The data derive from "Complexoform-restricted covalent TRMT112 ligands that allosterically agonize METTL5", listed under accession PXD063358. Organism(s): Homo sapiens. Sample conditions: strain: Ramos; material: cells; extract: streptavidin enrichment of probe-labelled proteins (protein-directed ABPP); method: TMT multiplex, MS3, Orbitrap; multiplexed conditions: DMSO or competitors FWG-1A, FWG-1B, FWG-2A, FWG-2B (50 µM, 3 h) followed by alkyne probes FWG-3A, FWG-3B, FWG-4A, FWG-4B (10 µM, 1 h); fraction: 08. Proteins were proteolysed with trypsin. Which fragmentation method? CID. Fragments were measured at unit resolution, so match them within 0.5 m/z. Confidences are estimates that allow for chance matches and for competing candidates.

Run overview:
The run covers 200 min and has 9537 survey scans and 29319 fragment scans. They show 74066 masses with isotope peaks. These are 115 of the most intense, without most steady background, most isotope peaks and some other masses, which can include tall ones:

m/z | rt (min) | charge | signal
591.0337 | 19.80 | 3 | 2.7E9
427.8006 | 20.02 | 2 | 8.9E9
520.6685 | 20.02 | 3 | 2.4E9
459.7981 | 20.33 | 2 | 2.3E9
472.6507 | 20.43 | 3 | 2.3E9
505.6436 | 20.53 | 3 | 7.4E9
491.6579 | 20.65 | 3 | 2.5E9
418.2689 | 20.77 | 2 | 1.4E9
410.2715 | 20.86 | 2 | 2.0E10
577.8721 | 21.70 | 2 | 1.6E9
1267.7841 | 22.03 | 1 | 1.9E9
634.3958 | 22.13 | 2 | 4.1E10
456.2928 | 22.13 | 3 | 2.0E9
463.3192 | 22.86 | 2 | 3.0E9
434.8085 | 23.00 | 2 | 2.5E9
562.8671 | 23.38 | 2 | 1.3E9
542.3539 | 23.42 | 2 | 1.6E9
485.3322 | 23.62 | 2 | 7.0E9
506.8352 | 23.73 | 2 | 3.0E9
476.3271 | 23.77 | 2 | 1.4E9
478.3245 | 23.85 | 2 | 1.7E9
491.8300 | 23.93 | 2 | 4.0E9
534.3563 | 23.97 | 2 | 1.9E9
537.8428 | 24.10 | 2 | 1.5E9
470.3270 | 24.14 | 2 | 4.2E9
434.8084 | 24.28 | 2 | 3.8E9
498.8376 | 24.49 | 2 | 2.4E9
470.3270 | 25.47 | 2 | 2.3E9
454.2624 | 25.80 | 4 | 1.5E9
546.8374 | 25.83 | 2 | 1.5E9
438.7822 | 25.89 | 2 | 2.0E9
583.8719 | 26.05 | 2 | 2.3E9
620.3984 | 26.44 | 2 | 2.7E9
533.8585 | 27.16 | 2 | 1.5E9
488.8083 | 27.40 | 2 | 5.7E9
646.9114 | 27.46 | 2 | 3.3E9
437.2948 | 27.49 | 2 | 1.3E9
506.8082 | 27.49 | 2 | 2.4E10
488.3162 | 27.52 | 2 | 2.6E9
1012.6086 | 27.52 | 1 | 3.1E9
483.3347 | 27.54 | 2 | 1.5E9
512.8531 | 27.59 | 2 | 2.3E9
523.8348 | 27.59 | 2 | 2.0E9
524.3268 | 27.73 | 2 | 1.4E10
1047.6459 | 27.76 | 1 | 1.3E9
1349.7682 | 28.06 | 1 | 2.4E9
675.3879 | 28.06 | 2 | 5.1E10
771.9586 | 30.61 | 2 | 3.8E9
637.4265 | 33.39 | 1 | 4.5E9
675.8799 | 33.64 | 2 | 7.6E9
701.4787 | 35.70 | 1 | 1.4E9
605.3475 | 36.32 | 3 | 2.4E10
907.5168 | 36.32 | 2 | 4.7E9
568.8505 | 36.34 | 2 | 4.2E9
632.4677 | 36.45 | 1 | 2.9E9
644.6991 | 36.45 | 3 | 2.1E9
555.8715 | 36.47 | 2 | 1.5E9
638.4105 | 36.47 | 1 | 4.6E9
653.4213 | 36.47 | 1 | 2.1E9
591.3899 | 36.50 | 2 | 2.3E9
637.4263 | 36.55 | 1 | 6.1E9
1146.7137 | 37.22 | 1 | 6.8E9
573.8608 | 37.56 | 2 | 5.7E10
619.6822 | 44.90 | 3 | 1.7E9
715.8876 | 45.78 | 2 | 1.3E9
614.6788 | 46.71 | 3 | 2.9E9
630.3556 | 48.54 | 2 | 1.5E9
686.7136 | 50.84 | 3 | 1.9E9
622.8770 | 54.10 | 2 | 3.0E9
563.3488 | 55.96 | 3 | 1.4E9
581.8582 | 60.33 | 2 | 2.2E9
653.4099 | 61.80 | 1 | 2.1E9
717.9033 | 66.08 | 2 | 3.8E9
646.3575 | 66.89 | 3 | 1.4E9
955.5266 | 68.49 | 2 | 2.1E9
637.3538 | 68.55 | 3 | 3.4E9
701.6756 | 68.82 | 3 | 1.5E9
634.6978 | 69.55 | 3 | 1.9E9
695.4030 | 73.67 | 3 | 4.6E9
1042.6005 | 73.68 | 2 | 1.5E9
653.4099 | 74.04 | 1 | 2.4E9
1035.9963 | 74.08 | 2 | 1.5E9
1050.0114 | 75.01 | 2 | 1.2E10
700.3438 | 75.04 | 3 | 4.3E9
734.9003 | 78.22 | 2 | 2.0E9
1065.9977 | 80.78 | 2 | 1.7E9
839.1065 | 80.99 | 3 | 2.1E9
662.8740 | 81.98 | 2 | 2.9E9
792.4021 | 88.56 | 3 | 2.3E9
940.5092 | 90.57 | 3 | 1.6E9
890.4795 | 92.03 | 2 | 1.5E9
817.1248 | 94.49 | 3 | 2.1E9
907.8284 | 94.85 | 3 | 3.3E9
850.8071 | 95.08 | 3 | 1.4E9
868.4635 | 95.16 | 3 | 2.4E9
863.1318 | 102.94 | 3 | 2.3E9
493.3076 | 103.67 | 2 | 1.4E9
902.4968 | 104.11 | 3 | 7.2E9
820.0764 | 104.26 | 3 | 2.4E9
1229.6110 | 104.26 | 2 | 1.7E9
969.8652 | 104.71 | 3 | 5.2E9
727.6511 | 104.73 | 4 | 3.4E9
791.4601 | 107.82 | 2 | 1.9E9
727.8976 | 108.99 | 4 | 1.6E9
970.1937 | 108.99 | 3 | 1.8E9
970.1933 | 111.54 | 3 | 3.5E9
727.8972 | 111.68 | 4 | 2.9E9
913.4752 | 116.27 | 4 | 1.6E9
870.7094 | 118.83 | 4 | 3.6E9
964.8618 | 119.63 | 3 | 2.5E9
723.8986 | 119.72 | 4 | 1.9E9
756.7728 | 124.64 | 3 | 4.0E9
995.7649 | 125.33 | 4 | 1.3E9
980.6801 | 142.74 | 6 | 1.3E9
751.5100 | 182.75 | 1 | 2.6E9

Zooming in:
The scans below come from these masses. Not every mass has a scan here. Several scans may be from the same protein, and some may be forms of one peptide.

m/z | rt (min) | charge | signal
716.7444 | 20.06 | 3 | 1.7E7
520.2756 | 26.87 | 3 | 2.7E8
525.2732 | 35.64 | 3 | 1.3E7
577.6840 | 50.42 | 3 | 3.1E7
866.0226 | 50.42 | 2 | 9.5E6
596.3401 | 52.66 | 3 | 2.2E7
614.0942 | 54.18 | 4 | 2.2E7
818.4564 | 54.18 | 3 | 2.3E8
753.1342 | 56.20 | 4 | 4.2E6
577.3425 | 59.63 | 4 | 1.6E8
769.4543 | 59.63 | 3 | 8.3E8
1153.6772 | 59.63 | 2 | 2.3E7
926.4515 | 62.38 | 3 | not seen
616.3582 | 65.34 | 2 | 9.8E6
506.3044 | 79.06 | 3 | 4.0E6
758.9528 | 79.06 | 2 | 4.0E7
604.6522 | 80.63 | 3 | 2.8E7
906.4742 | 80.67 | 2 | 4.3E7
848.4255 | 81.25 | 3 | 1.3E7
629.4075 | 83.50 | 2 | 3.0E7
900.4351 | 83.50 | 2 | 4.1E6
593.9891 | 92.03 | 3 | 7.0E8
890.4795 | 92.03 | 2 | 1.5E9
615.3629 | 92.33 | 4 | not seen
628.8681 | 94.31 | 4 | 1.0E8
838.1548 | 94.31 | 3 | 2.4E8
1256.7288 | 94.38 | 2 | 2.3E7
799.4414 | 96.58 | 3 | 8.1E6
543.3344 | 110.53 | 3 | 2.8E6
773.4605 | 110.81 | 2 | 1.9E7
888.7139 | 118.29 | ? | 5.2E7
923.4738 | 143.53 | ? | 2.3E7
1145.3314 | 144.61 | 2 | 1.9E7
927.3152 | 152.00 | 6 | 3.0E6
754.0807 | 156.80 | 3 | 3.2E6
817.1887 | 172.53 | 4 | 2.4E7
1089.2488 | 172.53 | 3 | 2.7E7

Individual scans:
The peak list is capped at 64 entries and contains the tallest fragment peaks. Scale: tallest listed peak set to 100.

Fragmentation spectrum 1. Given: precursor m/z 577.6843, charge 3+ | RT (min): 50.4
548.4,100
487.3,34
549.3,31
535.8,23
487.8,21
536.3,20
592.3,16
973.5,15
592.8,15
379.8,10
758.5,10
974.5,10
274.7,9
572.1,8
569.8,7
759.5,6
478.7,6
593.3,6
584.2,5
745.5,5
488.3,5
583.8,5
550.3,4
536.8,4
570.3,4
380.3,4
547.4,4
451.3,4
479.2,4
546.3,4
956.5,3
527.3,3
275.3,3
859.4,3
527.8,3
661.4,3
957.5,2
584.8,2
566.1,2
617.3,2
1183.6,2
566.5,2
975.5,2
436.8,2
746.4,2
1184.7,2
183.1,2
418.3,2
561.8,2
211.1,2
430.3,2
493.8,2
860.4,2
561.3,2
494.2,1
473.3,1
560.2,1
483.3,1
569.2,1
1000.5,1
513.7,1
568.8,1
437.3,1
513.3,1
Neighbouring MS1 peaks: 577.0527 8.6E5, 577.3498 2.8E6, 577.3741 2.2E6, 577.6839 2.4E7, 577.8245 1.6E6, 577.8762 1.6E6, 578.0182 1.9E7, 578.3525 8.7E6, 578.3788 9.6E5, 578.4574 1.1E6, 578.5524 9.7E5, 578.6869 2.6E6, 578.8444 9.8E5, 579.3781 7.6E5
Best candidate: [TMTpro]-LQAQNNPLPK[TMTpro]
Estimated confidence: confident, 99%
Runners-up: -
Peak labels:
* 274.7 = y2++
* 379.8 = y4++
* 451.3 = y1+
* 487.3 = b6++
* 535.8 = b7++
* 546.3 = b2+
* 548.4 = y2+
* 549.3 = y2+ isotope
* 592.3 = b8++
* 617.3 = b3+
* 661.4 = y3+
* 745.5 = b4+
* 746.4 = b4+ isotope
* 758.5 = y4+
* 759.5 = y4+ isotope
* 859.4 = b5+
* 860.4 = b5+ isotope
* 956.5 = b6-NH3+
* 957.5 = b6-NH3+ isotope
* 973.5 = b6+
* 974.5 = b6+ isotope
* 1183.6 = b8+
* 1184.7 = b8+ isotope

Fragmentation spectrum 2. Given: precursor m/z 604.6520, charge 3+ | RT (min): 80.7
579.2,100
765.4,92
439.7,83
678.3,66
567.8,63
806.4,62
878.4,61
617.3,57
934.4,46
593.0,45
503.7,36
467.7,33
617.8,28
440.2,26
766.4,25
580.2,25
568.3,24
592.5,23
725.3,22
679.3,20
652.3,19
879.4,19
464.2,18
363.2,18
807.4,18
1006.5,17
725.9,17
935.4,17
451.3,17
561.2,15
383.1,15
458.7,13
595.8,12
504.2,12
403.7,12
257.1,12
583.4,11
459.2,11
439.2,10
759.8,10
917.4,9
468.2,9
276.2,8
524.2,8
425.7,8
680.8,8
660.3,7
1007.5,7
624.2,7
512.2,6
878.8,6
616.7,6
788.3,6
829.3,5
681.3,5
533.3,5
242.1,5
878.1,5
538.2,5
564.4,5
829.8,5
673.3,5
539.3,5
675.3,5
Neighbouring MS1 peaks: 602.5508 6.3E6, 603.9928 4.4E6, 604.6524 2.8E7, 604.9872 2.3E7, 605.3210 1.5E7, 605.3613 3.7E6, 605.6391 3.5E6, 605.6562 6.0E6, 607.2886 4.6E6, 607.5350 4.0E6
Best candidate: [TMTpro]-W[Dioxidation]ELLQQVDTSTR
Estimated confidence: fairly confident, 90%
Runners-up: -
Peak labels:
* 276.2 = y2+
* 363.2 = y3+
* 403.7 = y7++
* 439.7 = b4++
* 458.7 = y8-H2O++
* 464.2 = y4+
* 467.7 = y8++
* 503.7 = b5++
* 524.2 = y9++
* 561.2 = y5-H2O+
* 567.8 = b6++
* 579.2 = y5+
* 580.2 = y5+ isotope
* 617.3 = b7++
* 624.2 = a2+
* 652.3 = b2+
* 660.3 = y6-H2O+
* 678.3 = y6+
* 679.3 = y6+ isotope
* 725.3 = b9++
* 759.8 = b10-H2O++
* 765.4 = b3+
* 766.4 = b3+ isotope
* 788.3 = y7-H2O+
* 806.4 = y7+
* 807.4 = y7+ isotope
* 878.4 = b4+
* 917.4 = y8-NH3+
* 934.4 = y8+
* 935.4 = y8+ isotope
* 1006.5 = b5+
* 1007.5 = b5+ isotope

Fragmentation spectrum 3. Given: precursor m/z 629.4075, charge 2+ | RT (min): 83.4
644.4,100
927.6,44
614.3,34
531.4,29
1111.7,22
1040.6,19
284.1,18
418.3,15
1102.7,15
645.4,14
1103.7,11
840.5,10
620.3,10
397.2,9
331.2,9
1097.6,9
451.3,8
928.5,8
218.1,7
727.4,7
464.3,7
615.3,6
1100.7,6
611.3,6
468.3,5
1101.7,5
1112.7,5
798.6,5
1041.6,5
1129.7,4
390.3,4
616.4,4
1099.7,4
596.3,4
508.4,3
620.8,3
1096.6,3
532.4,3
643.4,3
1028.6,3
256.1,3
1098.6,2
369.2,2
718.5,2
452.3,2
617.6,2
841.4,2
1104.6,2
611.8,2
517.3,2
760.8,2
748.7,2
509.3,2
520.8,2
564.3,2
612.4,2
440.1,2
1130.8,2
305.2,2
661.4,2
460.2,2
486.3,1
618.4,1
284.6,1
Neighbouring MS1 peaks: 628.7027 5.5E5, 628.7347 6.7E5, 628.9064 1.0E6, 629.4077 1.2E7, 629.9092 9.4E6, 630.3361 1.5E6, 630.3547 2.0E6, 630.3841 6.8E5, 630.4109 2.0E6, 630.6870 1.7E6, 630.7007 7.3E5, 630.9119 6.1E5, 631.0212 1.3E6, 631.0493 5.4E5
Best candidate: [TMTpro]-LLIPRWR
Estimated confidence: leaning, 80%
Runners-up: -
Peak labels:
* 390.3 = a1+
* 418.3 = b1+
* 517.3 = y3+
* 531.4 = b2+
* 532.4 = b2+ isotope
* 596.3 = y4-H2O+
* 614.3 = y4+
* 615.3 = y4+ isotope
* 620.3 = parent-H2O++
* 644.4 = b3+
* 645.4 = b3+ isotope
* 727.4 = y5+
* 840.5 = y6+
* 841.4 = y6+ isotope

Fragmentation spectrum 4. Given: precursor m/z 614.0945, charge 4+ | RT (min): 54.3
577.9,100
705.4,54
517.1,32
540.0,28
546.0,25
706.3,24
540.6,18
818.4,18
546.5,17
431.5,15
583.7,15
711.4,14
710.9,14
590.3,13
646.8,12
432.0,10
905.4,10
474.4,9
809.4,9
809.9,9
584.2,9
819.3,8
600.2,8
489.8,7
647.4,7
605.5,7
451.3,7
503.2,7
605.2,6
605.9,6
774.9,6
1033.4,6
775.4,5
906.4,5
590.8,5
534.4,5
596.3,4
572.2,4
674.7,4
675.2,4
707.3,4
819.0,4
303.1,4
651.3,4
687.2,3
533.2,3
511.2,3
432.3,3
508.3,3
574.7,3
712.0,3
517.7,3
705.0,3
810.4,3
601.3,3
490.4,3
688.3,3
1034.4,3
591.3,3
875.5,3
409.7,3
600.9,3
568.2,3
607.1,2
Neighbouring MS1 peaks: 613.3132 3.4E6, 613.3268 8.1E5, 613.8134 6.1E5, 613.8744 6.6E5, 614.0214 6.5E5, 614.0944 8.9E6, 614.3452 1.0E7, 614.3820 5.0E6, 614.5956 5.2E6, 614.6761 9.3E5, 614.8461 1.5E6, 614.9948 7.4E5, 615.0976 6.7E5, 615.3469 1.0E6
Best candidate: [TMTpro]-K[TMTpro]QISNLQQSISDAEQR
Estimated confidence: confident, 99%
Runners-up: -
Peak labels:
* 303.1 = y2+
* 432.0 = y3+
* 503.2 = y4+
* 517.1 = y9++
* 590.3 = b5++
* 646.8 = b6++
* 705.4 = y6+
* 706.3 = y6+ isotope
* 711.4 = b7++
* 809.4 = b9-H2O++
* 818.4 = y7+
* 905.4 = y8+
* 906.4 = y8+ isotope
* 1033.4 = y9+
* 1034.4 = y9+ isotope

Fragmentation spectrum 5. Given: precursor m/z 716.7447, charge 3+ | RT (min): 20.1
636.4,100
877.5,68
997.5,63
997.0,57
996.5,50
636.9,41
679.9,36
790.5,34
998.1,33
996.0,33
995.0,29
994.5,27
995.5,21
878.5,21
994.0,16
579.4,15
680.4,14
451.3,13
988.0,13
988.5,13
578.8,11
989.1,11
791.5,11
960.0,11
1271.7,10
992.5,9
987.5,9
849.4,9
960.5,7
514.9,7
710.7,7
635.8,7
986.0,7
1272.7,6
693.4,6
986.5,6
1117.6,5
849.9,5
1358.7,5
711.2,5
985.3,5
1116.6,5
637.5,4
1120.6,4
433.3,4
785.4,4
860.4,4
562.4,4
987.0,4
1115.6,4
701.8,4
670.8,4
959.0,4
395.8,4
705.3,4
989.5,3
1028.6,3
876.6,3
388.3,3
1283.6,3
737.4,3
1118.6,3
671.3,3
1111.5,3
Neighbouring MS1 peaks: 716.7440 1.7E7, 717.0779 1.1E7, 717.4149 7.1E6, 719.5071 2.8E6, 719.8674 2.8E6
Best candidate: [TMTpro]-K[TMTpro]QYQDSPNQK[TMTpro]
Estimated confidence: confident, 99%
Runners-up: -
Peak labels:
* 395.8 = y4++
* 451.3 = y1+
* 514.9 = b3++
* 562.4 = y2-NH3+
* 578.8 = b4++
* 579.4 = y2+
* 636.4 = b5++
* 670.8 = b6-H2O++
* 679.9 = b6++
* 693.4 = y3+
* 737.4 = b1+
* 785.4 = b8++
* 790.5 = y4+
* 791.5 = y4+ isotope
* 849.4 = b9++
* 877.5 = y5+
* 878.5 = y5+ isotope
* 992.5 = y6+
* 1028.6 = b3+
* 1120.6 = y7+
* 1271.7 = b5+
* 1272.7 = b5+ isotope
* 1283.6 = y8+
* 1358.7 = b6+

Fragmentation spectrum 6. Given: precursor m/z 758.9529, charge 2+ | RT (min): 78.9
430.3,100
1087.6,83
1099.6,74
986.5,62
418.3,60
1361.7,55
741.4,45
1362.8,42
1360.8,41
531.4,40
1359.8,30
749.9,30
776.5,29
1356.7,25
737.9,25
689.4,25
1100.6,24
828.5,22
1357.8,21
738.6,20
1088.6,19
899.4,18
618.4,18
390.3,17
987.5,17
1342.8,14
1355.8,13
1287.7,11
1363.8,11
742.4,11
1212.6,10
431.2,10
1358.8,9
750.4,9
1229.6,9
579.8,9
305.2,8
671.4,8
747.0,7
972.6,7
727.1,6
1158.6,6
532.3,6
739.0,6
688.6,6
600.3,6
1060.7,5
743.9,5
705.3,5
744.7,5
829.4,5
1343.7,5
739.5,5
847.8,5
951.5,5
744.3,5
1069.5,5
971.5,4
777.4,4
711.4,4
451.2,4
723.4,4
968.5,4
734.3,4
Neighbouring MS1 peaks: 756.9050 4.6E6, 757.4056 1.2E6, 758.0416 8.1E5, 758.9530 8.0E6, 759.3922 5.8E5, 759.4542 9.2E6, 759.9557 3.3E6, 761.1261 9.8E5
Best candidate: [TMTpro]-LLSASPVDAAIR
Estimated confidence: confident, 99%
Runners-up: -
Peak labels:
* 390.3 = a1+
* 418.3 = b1+
* 430.3 = y4+
* 431.2 = y4+ isotope
* 531.4 = b2+
* 532.3 = b2+ isotope
* 600.3 = b3-H2O+
* 618.4 = b3+
* 671.4 = b4-H2O+
* 689.4 = b4+
* 723.4 = y7-H2O+
* 741.4 = y7+
* 742.4 = y7+ isotope
* 749.9 = parent-H2O++
* 776.5 = b5+
* 777.4 = b5+ isotope
* 828.5 = y8+
* 829.4 = y8+ isotope
* 899.4 = y9+
* 968.5 = y10-H2O+
* 972.6 = b7+
* 986.5 = y10+
* 987.5 = y10+ isotope
* 1069.5 = b8-H2O+
* 1087.6 = b8+
* 1088.6 = b8+ isotope
* 1099.6 = y11+
* 1100.6 = y11+ isotope
* 1158.6 = b9+
* 1229.6 = b10+
* 1342.8 = b11+
* 1343.7 = b11+ isotope

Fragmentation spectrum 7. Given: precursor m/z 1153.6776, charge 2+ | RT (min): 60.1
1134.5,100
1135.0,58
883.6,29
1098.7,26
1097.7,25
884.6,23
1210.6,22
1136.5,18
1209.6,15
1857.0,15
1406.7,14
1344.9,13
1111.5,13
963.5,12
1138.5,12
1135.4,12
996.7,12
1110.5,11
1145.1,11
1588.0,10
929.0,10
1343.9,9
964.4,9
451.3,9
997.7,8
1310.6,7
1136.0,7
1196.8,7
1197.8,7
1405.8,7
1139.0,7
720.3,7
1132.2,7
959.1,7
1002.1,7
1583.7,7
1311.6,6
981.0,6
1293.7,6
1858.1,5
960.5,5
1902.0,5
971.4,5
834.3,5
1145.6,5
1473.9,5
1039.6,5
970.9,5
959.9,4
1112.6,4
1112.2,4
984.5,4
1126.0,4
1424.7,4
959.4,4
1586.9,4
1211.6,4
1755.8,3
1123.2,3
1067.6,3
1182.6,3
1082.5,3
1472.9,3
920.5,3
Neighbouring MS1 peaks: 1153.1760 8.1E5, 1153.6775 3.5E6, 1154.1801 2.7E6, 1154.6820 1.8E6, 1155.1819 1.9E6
Best candidate: [TMTpro]-TNAENEFVTIK[TMTpro]K[TMTpro]
Estimated confidence: confident, 99%
Runners-up: -
Peak labels:
* 451.3 = y1+
* 720.3 = b4+
* 834.3 = b5+
* 883.6 = y2+
* 929.0 = b11++
* 963.5 = b6+
* 964.4 = b6+ isotope
* 996.7 = y3+
* 997.7 = y3+ isotope
* 1082.5 = a7+
* 1097.7 = y4+
* 1110.5 = b7+
* 1196.8 = y5+
* 1209.6 = b8+
* 1293.7 = b9-NH3+
* 1310.6 = b9+
* 1311.6 = b9+ isotope
* 1343.9 = y6+
* 1405.8 = b10-H2O+
* 1406.7 = b10-NH3+
* 1472.9 = y7+
* 1586.9 = y8+

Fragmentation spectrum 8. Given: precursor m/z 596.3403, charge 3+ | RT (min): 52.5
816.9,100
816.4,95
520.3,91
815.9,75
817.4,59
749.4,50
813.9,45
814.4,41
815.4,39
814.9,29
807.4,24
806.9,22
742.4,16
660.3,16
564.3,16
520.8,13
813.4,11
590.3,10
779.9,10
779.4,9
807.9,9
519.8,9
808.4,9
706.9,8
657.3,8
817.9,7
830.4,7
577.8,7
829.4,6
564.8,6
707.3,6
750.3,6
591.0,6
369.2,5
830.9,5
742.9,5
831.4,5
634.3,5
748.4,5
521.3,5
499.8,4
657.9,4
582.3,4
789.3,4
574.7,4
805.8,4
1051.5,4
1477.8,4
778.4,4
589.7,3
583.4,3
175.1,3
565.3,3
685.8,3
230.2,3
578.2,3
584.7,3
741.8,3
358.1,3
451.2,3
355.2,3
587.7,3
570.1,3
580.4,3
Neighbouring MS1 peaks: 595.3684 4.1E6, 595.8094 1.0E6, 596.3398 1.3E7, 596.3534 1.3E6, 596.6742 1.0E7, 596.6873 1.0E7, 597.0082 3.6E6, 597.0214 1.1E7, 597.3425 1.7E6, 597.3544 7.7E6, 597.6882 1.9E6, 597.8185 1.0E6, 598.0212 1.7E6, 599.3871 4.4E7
Best candidate: [TMTpro]-K[TMTpro]NFEWVAER
Estimated confidence: fairly confident, 90%
Runners-up: -
Peak labels:
* 175.1 = y1+
* 358.1 = y3-NH3+
* 369.2 = b1++
* 564.3 = b4++
* 590.3 = parent-H2O+++
* 657.3 = b5++
* 660.3 = y5+
* 706.9 = b6++
* 742.4 = b7++
* 789.3 = y6+
* 807.4 = b8++

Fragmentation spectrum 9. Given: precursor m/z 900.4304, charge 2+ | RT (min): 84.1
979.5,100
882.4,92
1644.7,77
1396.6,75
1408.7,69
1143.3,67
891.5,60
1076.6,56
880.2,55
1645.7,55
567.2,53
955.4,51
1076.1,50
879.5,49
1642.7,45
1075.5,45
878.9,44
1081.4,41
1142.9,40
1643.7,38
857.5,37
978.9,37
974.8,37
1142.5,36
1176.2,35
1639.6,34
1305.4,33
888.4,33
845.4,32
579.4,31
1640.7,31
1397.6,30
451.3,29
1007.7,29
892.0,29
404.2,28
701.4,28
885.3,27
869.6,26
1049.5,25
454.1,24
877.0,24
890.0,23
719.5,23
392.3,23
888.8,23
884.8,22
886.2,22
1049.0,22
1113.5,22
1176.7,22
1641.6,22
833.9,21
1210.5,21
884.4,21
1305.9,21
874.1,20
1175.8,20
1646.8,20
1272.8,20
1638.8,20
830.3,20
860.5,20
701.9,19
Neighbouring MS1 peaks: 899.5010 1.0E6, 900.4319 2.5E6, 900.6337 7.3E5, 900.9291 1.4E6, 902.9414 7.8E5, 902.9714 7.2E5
Best candidate: [TMTpro]-VWEAQMWTC[Carbamidomethyl]ER
Estimated confidence: fairly confident, 90%
Runners-up: -
Peak labels:
* 404.2 = b1+
* 701.4 = b3-H2O+
* 719.5 = b3+
* 882.4 = y6+
* 891.5 = parent-H2O++
* 1049.5 = b6+
* 1081.4 = y8+
* 1210.5 = y9+
* 1396.6 = y10+
* 1397.6 = y10+ isotope

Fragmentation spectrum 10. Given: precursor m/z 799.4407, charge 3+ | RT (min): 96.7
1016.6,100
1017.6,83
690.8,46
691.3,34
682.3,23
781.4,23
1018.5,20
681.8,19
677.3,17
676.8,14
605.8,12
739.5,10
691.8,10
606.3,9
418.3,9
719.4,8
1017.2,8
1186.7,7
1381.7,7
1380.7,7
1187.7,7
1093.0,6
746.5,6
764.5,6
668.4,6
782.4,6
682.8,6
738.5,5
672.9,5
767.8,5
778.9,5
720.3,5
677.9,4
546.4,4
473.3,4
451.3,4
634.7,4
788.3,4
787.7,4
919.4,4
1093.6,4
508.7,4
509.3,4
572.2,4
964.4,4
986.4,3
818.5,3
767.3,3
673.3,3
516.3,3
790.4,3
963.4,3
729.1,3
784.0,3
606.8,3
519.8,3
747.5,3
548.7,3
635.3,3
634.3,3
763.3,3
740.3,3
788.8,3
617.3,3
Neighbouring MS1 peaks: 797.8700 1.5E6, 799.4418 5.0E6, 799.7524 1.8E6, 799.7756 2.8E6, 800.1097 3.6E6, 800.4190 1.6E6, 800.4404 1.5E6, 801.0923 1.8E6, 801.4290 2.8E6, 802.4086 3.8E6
Best candidate: IK[TMTpro]AEYEGDGIPTVFVAVAGR
Estimated confidence: confident, 99%
Runners-up: -
Peak labels:
* 473.3 = y5+
* 508.7 = y10++
* 519.8 = b6++
* 546.4 = b2+
* 605.8 = b8++
* 634.3 = b9++
* 681.8 = b10-H2O++
* 690.8 = b10++
* 719.4 = y7+
* 720.3 = y7+ isotope
* 739.5 = b11++
* 746.5 = b4+
* 747.5 = b4+ isotope
* 818.5 = y8+
* 1016.6 = y10+
* 1186.7 = y12+
* 1380.7 = b10+
* 1381.7 = b10+ isotope

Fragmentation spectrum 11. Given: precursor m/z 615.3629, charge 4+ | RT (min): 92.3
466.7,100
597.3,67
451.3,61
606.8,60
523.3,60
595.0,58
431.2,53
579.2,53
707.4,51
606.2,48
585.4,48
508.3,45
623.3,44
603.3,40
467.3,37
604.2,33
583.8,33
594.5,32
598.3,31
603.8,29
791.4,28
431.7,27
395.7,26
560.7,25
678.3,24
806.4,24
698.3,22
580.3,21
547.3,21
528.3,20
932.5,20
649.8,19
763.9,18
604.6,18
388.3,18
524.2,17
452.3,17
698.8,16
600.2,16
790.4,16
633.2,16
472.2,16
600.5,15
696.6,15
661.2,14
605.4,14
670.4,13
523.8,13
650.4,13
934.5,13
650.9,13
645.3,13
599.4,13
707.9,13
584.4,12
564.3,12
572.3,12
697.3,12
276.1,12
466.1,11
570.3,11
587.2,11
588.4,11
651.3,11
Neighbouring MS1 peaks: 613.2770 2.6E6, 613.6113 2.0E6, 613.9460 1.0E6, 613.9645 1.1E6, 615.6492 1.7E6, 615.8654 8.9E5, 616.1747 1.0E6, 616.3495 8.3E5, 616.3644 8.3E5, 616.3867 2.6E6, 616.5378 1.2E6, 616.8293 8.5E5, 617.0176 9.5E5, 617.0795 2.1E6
Best candidate: [TMTpro]-LTSLAAALDENK[TMTpro]DGK[TMTpro]
Estimated confidence: confident, 99%
Runners-up: -
Peak labels:
* 451.3 = y1+
* 452.3 = y1+ isotope
* 466.7 = b7++
* 508.3 = y2+
* 523.3 = b8++
* 585.4 = y5++
* 623.3 = y3+
* 645.3 = b10++
* 649.8 = y6++
* 707.4 = y7++
* 763.9 = y8++
* 790.4 = b5+
* 932.5 = b7+

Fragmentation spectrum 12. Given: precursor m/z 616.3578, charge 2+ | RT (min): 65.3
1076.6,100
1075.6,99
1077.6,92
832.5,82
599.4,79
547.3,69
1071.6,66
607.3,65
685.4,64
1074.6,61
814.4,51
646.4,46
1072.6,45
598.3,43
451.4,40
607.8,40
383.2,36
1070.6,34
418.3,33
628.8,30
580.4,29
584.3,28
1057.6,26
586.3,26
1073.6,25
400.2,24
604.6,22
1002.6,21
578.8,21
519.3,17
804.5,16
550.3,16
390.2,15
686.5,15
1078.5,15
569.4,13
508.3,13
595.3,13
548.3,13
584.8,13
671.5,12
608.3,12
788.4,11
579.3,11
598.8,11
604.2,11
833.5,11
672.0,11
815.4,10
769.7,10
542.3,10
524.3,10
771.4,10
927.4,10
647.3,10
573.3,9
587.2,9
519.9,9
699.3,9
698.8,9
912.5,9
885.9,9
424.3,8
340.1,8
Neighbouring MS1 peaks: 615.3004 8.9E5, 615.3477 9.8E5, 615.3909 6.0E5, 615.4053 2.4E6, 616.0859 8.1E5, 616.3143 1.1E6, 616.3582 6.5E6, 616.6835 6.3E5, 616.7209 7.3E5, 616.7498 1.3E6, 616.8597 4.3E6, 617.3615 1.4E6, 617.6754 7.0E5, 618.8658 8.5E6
Best candidate: [TMTpro]-LEVWPGAR
Estimated confidence: confident, 99%
Runners-up: -
Peak labels:
* 390.2 = a1+
* 400.2 = y4+
* 418.3 = b1+
* 519.3 = a2+
* 547.3 = b2+
* 548.3 = b2+ isotope
* 586.3 = y5+
* 587.2 = y5+ isotope
* 607.3 = parent-H2O++
* 646.4 = b3+
* 647.3 = b3+ isotope
* 685.4 = y6+
* 686.5 = y6+ isotope
* 804.5 = a4+
* 814.4 = y7+
* 815.4 = y7+ isotope
* 832.5 = b4+
* 833.5 = b4+ isotope
* 1057.6 = b7+

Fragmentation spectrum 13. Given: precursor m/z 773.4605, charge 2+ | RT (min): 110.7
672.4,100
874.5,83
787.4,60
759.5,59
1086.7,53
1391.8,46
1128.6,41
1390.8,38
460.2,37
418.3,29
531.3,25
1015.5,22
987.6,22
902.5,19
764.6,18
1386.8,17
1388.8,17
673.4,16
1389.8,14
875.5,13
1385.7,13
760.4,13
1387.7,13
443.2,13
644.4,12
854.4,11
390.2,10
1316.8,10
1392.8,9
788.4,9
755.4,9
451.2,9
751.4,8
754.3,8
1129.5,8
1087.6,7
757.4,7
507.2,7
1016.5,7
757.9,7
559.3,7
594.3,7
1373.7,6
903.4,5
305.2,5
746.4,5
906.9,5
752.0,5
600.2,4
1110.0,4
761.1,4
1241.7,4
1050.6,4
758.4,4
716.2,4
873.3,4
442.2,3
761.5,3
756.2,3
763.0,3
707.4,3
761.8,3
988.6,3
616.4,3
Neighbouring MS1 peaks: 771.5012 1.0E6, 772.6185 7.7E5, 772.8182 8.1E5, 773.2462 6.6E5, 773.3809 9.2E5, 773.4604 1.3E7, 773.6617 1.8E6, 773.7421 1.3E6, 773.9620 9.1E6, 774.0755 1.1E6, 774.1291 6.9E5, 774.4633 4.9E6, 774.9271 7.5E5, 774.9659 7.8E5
Best candidate: [TMTpro]-LLLDDLVPTSR
Estimated confidence: confident, 99%
Runners-up: -
Peak labels:
* 390.2 = a1+
* 418.3 = b1+
* 442.2 = y4-H2O+
* 443.2 = y4-NH3+
* 460.2 = y4+
* 531.3 = b2+
* 559.3 = y5+
* 616.4 = a3+
* 644.4 = b3+
* 672.4 = y6+
* 673.4 = y6+ isotope
* 759.5 = b4+
* 760.4 = b4+ isotope
* 764.6 = parent-H2O++
* 787.4 = y7+
* 788.4 = y7+ isotope
* 874.5 = b5+
* 875.5 = b5+ isotope
* 902.5 = y8+
* 903.4 = y8+ isotope
* 987.6 = b6+
* 988.6 = b6+ isotope
* 1015.5 = y9+
* 1016.5 = y9+ isotope
* 1086.7 = b7+
* 1087.6 = b7+ isotope
* 1128.6 = y10+
* 1129.5 = y10+ isotope

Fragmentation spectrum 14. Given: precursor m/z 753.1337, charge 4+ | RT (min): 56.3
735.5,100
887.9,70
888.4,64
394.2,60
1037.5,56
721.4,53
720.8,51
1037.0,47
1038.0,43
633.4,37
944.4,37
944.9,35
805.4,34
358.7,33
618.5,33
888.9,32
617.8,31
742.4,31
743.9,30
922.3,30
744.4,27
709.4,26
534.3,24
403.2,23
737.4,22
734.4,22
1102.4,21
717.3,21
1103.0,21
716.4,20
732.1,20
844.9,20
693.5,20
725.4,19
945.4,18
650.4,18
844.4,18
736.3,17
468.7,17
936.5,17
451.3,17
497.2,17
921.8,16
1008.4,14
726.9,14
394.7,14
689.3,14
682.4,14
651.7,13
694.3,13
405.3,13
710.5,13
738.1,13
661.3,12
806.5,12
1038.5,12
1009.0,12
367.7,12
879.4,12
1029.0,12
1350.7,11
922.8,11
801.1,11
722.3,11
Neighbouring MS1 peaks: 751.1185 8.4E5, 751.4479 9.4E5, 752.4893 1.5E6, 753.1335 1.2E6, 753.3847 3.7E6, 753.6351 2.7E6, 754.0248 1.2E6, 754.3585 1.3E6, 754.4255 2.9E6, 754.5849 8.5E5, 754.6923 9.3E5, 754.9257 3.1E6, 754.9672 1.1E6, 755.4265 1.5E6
Best candidate: [TMTpro]-ASAVTAMGQLSSQGLHAPTSPEHAEAR isolated at M+1
Estimated confidence: confident, 99%
Runners-up: -
Peak labels:
* 405.3 = y7++
* 534.3 = b3+
* 633.4 = b4+
* 716.4 = b5-H2O+
* 734.4 = b5+
* 735.5 = y21+++
* 801.1 = y15++
* 805.4 = b6+
* 806.5 = b6+ isotope
* 844.4 = y16++
* 887.9 = y17++
* 936.5 = b7+
* 944.4 = y18++
* 1008.4 = y19++
* 1037.5 = y20++
* 1102.4 = y21++

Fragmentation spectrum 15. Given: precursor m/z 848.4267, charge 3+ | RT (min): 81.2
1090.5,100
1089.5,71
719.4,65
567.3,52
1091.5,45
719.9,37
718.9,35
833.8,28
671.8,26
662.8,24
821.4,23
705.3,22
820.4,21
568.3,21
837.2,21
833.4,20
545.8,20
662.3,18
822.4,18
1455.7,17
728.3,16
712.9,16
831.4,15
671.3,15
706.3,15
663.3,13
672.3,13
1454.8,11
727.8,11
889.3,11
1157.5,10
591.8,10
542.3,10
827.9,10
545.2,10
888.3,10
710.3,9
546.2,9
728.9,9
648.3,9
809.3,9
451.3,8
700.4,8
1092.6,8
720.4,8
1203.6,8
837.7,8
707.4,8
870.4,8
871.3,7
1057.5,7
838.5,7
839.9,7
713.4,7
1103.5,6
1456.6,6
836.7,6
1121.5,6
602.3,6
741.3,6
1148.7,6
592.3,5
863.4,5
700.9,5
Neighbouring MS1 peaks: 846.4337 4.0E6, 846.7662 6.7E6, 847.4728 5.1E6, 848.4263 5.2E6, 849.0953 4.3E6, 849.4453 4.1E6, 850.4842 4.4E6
Best candidate: [TMTpro]-YVPGSSGSSNTLPTADPFTGAGR
Estimated confidence: tentative, 60%
Runners-up: -
Peak labels:
* 545.8 = y11++
* 567.3 = b2+
* 568.3 = b2+ isotope
* 602.3 = y12++
* 662.3 = b11-H2O++
* 671.8 = b11++
* 700.4 = y14-H2O++
* 705.3 = y7+
* 718.9 = b12-H2O++
* 728.3 = b12++
* 820.4 = y8+
* 1089.5 = y11+
* 1454.8 = b12+

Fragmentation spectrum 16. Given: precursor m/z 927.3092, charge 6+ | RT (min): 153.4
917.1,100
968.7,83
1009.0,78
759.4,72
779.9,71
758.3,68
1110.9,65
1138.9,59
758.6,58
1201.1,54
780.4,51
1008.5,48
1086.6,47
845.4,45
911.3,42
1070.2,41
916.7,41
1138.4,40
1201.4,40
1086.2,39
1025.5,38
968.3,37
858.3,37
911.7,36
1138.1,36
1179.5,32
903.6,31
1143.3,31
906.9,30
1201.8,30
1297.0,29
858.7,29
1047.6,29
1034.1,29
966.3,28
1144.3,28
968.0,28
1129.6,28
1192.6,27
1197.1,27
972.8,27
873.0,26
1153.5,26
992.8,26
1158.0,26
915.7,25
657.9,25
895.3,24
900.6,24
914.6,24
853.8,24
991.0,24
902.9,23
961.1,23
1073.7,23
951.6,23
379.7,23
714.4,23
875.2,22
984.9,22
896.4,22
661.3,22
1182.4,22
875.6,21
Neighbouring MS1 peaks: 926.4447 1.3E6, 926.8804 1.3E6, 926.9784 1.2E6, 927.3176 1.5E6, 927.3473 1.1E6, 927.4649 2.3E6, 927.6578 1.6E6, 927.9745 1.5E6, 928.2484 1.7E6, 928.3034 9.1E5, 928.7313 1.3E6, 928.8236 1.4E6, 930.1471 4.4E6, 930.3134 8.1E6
Best candidate: none found

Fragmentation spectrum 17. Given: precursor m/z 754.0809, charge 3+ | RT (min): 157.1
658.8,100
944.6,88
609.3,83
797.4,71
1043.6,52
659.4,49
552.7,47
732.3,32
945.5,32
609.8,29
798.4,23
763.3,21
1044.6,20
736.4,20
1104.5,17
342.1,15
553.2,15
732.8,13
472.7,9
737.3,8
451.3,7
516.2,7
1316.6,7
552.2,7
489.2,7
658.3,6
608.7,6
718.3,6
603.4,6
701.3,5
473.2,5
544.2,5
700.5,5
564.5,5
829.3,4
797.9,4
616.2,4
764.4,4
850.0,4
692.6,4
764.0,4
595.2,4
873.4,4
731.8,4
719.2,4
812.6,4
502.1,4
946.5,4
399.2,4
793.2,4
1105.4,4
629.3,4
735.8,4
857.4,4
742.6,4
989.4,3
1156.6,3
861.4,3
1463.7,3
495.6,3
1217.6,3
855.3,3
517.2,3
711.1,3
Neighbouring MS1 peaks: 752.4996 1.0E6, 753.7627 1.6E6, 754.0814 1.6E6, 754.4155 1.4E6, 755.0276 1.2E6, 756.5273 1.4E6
Best candidate: [TMTpro]-AINC[Carbamidomethyl]PEDIVFPALDILR
Estimated confidence: confident, 99%
Runners-up: -
Peak labels:
* 399.2 = y7++
* 472.7 = y8++
* 489.2 = b2+
* 516.2 = y4+
* 517.2 = y4+ isotope
* 552.7 = b7++
* 603.4 = b3+
* 609.3 = b8++
* 629.3 = y5+
* 658.8 = b9++
* 700.5 = y6+
* 732.3 = b10++
* 763.3 = b4+
* 797.4 = y7+
* 829.3 = y14++
* 944.6 = y8+
* 945.5 = y8+ isotope
* 989.4 = b6+
* 1043.6 = y9+ or b16++
* 1104.5 = b7+
* 1105.4 = b7+ isotope
* 1156.6 = y10+
* 1217.6 = b8+
* 1316.6 = b9+
* 1463.7 = b10+

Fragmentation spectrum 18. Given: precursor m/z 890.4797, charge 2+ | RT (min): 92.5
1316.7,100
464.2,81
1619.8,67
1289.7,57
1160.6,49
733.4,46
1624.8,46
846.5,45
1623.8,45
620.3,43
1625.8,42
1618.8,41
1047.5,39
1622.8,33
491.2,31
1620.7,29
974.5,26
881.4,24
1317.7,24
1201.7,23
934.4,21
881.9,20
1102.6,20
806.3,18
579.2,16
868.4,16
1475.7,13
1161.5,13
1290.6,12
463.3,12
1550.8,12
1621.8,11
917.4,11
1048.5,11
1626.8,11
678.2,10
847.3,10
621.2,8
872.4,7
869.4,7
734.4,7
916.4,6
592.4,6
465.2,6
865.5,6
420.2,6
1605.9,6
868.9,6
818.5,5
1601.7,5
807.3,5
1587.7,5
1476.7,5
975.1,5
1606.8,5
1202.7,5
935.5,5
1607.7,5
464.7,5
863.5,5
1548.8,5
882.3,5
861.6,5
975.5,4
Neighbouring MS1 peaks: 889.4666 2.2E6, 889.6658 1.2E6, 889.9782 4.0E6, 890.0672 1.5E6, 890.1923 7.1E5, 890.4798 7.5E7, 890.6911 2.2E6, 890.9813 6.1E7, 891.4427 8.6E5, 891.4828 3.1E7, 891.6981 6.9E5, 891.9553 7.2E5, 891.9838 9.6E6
Relative to scan 2, the neutral mass is about 31.99 Da lighter. Shared peaks include scan 2's y4+, y5+, y6+, y7+ and y8+. Moved by the same mass: scan 2's b2+ to 620.3, b3+ to 733.4, b4+ to 846.5, b5+ to 974.5.
Best candidate: [TMTpro]-WELLQQVDTSTR
Estimated confidence: confident, 99%
Runners-up: -
Peak labels:
* 463.3 = a1+
* 464.2 = y4+
* 491.2 = b1+
* 579.2 = y5+
* 592.4 = a2+
* 620.3 = b2+
* 621.2 = b2+ isotope
* 678.2 = y6+
* 733.4 = b3+
* 734.4 = b3+ isotope
* 806.3 = y7+
* 807.3 = y7+ isotope
* 818.5 = a4+
* 846.5 = b4+
* 847.3 = b4+ isotope
* 881.4 = parent-H2O++
* 916.4 = y8-H2O+
* 917.4 = y8-NH3+
* 934.4 = y8+
* 935.5 = y8+ isotope
* 974.5 = b5+
* 1047.5 = y9+
* 1048.5 = y9+ isotope
* 1102.6 = b6+
* 1160.6 = y10+
* 1161.5 = y10+ isotope
* 1201.7 = b7+
* 1202.7 = b7+ isotope
* 1289.7 = y11+
* 1290.6 = y11+ isotope
* 1316.7 = b8+
* 1317.7 = b8+ isotope
* 1587.7 = b11-H2O+
* 1605.9 = b11+
* 1606.8 = b11+ isotope

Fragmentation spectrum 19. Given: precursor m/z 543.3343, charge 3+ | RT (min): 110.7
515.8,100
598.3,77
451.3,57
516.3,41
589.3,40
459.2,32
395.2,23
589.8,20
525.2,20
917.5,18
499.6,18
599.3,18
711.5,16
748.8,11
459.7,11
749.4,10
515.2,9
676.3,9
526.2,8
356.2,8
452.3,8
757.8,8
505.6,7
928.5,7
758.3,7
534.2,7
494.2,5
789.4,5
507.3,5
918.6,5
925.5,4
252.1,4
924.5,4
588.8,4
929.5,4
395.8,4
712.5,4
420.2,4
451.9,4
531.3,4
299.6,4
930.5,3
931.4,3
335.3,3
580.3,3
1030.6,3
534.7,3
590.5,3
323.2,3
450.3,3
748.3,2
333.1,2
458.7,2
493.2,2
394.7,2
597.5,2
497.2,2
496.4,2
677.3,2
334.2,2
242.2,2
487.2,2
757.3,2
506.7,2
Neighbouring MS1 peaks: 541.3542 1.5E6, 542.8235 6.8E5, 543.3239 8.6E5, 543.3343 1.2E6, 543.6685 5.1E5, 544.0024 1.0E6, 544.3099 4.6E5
Best candidate: [TMTpro]-LEELQLFK[TMTpro]
Estimated confidence: tentative, 50%
Runners-up: [TMTpro]-LEELQIFK[TMTpro] - tentative, 50%
Peak labels for the first candidate:
* 299.6 = y2++
* 356.2 = y3++
* 395.2 = b4++
* 420.2 = y4++
* 451.3 = y1+
* 459.2 = b5++
* 515.8 = b6++
* 589.3 = b7++
* 598.3 = y2+
* 599.3 = y2+ isotope
* 676.3 = b3+
* 677.3 = b3+ isotope
* 711.5 = y3+
* 712.5 = y3+ isotope
* 789.4 = b4+
* 917.5 = b5+
* 918.6 = b5+ isotope
* 1030.6 = b6+

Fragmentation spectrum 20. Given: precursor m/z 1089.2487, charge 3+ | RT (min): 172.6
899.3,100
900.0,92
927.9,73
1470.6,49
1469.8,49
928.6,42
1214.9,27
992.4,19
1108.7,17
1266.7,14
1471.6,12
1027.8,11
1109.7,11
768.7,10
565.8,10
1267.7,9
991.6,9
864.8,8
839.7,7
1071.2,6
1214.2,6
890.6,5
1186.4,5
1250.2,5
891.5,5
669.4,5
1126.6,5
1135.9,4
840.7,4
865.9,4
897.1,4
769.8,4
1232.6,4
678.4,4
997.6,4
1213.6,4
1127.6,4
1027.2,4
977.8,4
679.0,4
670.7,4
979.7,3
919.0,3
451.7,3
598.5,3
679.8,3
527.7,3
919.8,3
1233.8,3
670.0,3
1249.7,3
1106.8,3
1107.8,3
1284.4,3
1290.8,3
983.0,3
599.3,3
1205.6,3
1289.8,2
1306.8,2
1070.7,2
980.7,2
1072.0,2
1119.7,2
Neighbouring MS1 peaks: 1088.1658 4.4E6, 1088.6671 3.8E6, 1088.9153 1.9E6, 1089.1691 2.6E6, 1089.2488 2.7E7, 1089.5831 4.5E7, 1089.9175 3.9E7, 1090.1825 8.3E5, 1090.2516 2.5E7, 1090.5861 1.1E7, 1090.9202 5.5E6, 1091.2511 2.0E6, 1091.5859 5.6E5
Best candidate: [Acetyl]-AATAVAAAVAGTESAQGPPGPAASLELWLNK[TMTpro]
Estimated confidence: confident, 99%
Runners-up: -
Peak labels:
* 451.7 = y1+
* 527.7 = b6+
* 565.8 = y2+
* 598.5 = b7+
* 669.4 = b8+
* 768.7 = b9+
* 769.8 = b9+ isotope
* 839.7 = b10+
* 840.7 = b10+ isotope
* 864.8 = y4+
* 865.9 = y4+ isotope
* 899.3 = y14++
* 927.9 = y15++
* 977.8 = y5+
* 979.7 = b12-H2O+
* 991.6 = y16++
* 997.6 = b12+
* 1106.8 = y6+
* 1108.7 = b13-H2O+
* 1109.7 = b13-H2O+ isotope
* 1469.8 = b17+
* 1470.6 = b17+ isotope

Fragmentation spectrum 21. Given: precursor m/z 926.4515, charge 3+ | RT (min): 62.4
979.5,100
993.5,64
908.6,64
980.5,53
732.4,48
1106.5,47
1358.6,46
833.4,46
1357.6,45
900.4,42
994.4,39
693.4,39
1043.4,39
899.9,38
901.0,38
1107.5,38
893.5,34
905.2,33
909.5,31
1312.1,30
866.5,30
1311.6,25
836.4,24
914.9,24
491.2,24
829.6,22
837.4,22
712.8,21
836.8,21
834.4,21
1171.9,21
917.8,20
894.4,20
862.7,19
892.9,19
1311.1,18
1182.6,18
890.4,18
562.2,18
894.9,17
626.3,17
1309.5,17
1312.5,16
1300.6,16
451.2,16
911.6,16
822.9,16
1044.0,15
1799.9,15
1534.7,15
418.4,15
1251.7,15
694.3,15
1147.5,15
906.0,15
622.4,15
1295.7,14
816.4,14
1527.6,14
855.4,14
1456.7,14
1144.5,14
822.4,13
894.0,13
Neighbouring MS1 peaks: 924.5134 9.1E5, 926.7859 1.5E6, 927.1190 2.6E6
Best candidate: [TMTpro]-LC[Carbamidomethyl]DGSAAPASSVGGHLC[Carbamidomethyl]GTLAGC[Carbamidomethyl]VR
Estimated confidence: confident, 99%
Runners-up: -
Peak labels:
* 418.4 = b1+
* 491.2 = y4+
* 562.2 = y5+
* 622.4 = y11++
* 693.4 = b3+
* 694.3 = b3+ isotope
* 732.4 = b4-H2O+
* 833.4 = y8+
* 834.4 = y8+ isotope
* 836.4 = b15++
* 890.4 = b6-H2O+
* 892.9 = b16++
* 900.4 = y18++
* 908.6 = b6+
* 909.5 = b6+ isotope
* 979.5 = b7+
* 980.5 = b7+ isotope
* 993.5 = y9+
* 994.4 = y9+ isotope
* 1043.4 = y22++
* 1106.5 = y10+
* 1107.5 = y10+ isotope
* 1144.5 = b21++
* 1147.5 = b9+
* 1300.6 = y12+
* 1357.6 = y13+
* 1358.6 = y13+ isotope
* 1456.7 = y14+
* 1534.7 = b14+

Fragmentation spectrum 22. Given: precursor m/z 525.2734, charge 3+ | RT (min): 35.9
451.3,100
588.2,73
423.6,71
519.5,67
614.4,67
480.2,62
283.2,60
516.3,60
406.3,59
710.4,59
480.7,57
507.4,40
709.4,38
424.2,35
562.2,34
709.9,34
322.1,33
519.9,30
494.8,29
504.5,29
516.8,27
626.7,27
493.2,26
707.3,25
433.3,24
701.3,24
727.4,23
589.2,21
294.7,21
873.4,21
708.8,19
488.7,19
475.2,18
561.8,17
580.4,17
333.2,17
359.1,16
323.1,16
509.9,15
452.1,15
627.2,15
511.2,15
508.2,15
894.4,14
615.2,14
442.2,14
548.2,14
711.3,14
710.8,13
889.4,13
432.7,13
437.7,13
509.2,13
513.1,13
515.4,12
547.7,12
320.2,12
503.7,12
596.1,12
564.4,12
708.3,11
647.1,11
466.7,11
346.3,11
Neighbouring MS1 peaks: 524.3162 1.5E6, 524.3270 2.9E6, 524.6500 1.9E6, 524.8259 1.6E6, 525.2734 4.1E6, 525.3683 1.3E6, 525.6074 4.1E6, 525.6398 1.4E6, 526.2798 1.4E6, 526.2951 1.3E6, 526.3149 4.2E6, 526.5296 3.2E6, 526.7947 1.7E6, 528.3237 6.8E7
Best candidate: [TMTpro]-QYNYLHEFR
Estimated confidence: confident, 99%
Runners-up: -
Peak labels:
* 294.7 = y4++
* 322.1 = y2+
* 432.7 = y6++
* 433.3 = b1+
* 451.3 = y3+
* 452.1 = y3+ isotope
* 519.5 = parent-H2O+++
* 562.2 = b6++
* 588.2 = y4+
* 589.2 = y4+ isotope
* 626.7 = b7++
* 701.3 = y5+
* 710.4 = b3+
* 873.4 = b4+

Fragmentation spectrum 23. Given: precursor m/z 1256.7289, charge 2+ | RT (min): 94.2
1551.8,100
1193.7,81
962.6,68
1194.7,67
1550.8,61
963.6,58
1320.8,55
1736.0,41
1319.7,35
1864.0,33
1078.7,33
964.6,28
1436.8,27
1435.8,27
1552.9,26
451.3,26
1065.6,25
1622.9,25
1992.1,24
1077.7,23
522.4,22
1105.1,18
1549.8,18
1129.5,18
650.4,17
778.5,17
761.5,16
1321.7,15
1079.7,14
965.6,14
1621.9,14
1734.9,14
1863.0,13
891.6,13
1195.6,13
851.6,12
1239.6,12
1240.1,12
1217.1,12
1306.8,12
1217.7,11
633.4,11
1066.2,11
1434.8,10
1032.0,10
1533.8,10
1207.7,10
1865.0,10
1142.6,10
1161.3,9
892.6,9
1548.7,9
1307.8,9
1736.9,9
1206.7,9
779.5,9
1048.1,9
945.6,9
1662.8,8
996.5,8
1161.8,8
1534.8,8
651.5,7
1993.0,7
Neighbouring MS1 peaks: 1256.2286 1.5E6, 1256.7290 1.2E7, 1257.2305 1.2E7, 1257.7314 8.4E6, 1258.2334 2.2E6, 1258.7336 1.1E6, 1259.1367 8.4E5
Best candidate: [TMTpro]-NK[TMTpro]LNDLEDALQQAK[TMTpro]
Estimated confidence: confident, 99%
Runners-up: -
Peak labels:
* 451.3 = y1+
* 522.4 = y2+
* 633.4 = y3-NH3+
* 650.4 = y3+
* 651.5 = y3+ isotope
* 761.5 = y4-NH3+
* 778.5 = y4+
* 779.5 = y4+ isotope
* 851.6 = b2+
* 891.6 = y5+
* 892.6 = y5+ isotope
* 945.6 = y6-NH3+
* 962.6 = y6+
* 996.5 = b12++
* 1077.7 = y7+
* 1078.7 = b4+
* 1079.7 = b4+ isotope
* 1193.7 = b5+
* 1194.7 = b5+ isotope
* 1206.7 = y8+
* 1306.8 = b6+
* 1307.8 = b6+ isotope
* 1319.7 = y9+
* 1434.8 = y10+
* 1435.8 = b7+
* 1436.8 = b7+ isotope
* 1533.8 = b8-NH3+
* 1534.8 = b8-NH3+ isotope
* 1548.7 = y11+
* 1550.8 = b8+
* 1621.9 = b9+
* 1734.9 = b10+
* 1863.0 = b11+

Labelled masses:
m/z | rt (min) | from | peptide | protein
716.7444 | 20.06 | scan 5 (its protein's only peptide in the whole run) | [TMTpro]-K[TMTpro]QYQDSPNQK[TMTpro] | DCP2 (rests on one peptide)
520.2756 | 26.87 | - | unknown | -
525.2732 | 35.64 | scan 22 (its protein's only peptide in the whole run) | [TMTpro]-QYNYLHEFR | CDKN3 (rests on one peptide)
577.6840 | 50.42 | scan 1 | [TMTpro]-LQAQNNPLPK[TMTpro] | SLC25A40
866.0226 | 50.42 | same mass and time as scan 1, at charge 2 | [TMTpro]-LQAQNNPLPK[TMTpro] | SLC25A40
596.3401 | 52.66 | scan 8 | [TMTpro]-K[TMTpro]NFEWVAER | PAICS
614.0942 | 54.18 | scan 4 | [TMTpro]-K[TMTpro]QISNLQQSISDAEQR | KRT1 (or a close relative), a contaminant
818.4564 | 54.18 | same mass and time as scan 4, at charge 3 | [TMTpro]-K[TMTpro]QISNLQQSISDAEQR | KRT1 (or a close relative), a contaminant
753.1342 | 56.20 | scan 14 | [TMTpro]-ASAVTAMGQLSSQGLHAPTSPEHAEAR isolated at M+1 | BRAT1
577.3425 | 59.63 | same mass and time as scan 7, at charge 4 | [TMTpro]-TNAENEFVTIK[TMTpro]K[TMTpro] | KRT1 (or a close relative), a contaminant
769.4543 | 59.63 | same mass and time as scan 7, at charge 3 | [TMTpro]-TNAENEFVTIK[TMTpro]K[TMTpro] | KRT1 (or a close relative), a contaminant
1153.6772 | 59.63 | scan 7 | [TMTpro]-TNAENEFVTIK[TMTpro]K[TMTpro] | KRT1 (or a close relative), a contaminant
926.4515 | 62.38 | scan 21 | [TMTpro]-LC[Carbamidomethyl]DGSAAPASSVGGHLC[Carbamidomethyl]GTLAGC[Carbamidomethyl]VR | BRAT1
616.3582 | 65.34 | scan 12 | [TMTpro]-LEVWPGAR | RASA4 (or a close relative)
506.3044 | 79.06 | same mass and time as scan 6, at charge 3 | [TMTpro]-LLSASPVDAAIR | AAAS
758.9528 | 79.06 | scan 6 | [TMTpro]-LLSASPVDAAIR | AAAS
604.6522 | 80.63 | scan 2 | [TMTpro]-W[Dioxidation]ELLQQVDTSTR | KRT1 (or a close relative), a contaminant
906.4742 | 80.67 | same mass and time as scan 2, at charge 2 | [TMTpro]-W[Dioxidation]ELLQQVDTSTR | KRT1 (or a close relative), a contaminant
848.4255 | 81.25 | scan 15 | [TMTpro]-YVPGSSGSSNTLPTADPFTGAGR (uncertain) | PLAA, if the peptide is right
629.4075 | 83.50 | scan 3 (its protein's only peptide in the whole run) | [TMTpro]-LLIPRWR (uncertain) | LINC00479, if the peptide is right (rests on one peptide)
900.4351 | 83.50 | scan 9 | [TMTpro]-VWEAQMWTC[Carbamidomethyl]ER | AAAS
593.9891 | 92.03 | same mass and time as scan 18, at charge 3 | [TMTpro]-WELLQQVDTSTR | KRT1 (or a close relative), a contaminant
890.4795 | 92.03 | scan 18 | [TMTpro]-WELLQQVDTSTR | KRT1 (or a close relative), a contaminant
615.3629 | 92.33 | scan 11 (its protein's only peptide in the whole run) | [TMTpro]-LTSLAAALDENK[TMTpro]DGK[TMTpro] | LETM1 (rests on one peptide)
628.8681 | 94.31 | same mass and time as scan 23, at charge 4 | [TMTpro]-NK[TMTpro]LNDLEDALQQAK[TMTpro] | KRT1 (or a close relative), a contaminant
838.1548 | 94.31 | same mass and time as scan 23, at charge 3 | [TMTpro]-NK[TMTpro]LNDLEDALQQAK[TMTpro] | KRT1 (or a close relative), a contaminant
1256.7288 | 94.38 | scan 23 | [TMTpro]-NK[TMTpro]LNDLEDALQQAK[TMTpro] | KRT1 (or a close relative), a contaminant
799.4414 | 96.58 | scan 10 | IK[TMTpro]AEYEGDGIPTVFVAVAGR | PAICS
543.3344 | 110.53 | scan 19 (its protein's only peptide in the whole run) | [TMTpro]-LEELQLFK[TMTpro] (I or L uncertain) | SEMA3D (or a close relative) (rests on one peptide)
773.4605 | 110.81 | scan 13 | [TMTpro]-LLLDDLVPTSR | MRM1
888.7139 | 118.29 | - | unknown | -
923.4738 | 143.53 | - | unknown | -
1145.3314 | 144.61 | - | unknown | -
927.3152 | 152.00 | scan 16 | unknown | -
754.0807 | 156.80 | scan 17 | [TMTpro]-AINC[Carbamidomethyl]PEDIVFPALDILR | PLAA
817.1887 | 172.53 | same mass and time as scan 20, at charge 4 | [Acetyl]-AATAVAAAVAGTESAQGPPGPAASLELWLNK[TMTpro] | GGA2
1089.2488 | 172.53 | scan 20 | [Acetyl]-AATAVAAAVAGTESAQGPPGPAASLELWLNK[TMTpro] | GGA2

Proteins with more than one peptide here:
- Scans 2, 4, 7, 18 and 23: 4 peptides of Keratin, type II cytoskeletal 1 (KRT1, P04264), a common contaminant. These scans cover residues 212-223, 278-289, 417-432 and 442-455 of its 644 residues.
- Scans 6 and 9: 2 peptides of Aladin (AAAS, Q9NRG9). These scans cover residues 259-270 and 313-323 of its 546 residues.
- Scans 8 and 10: 2 peptides of Bifunctional phosphoribosylaminoimidazole carboxylase/phosphoribosylaminoimidazole succinocarboxamide synthetase (PAICS, P22234). These scans cover residues 247-255 and 312-331 of its 425 residues.
- Scans 14 and 21: 2 peptides of Integrator complex assembly factor BRAT1 (BRAT1, Q6PJG6). These scans cover residues 400-424 and 563-589 of its 821 residues.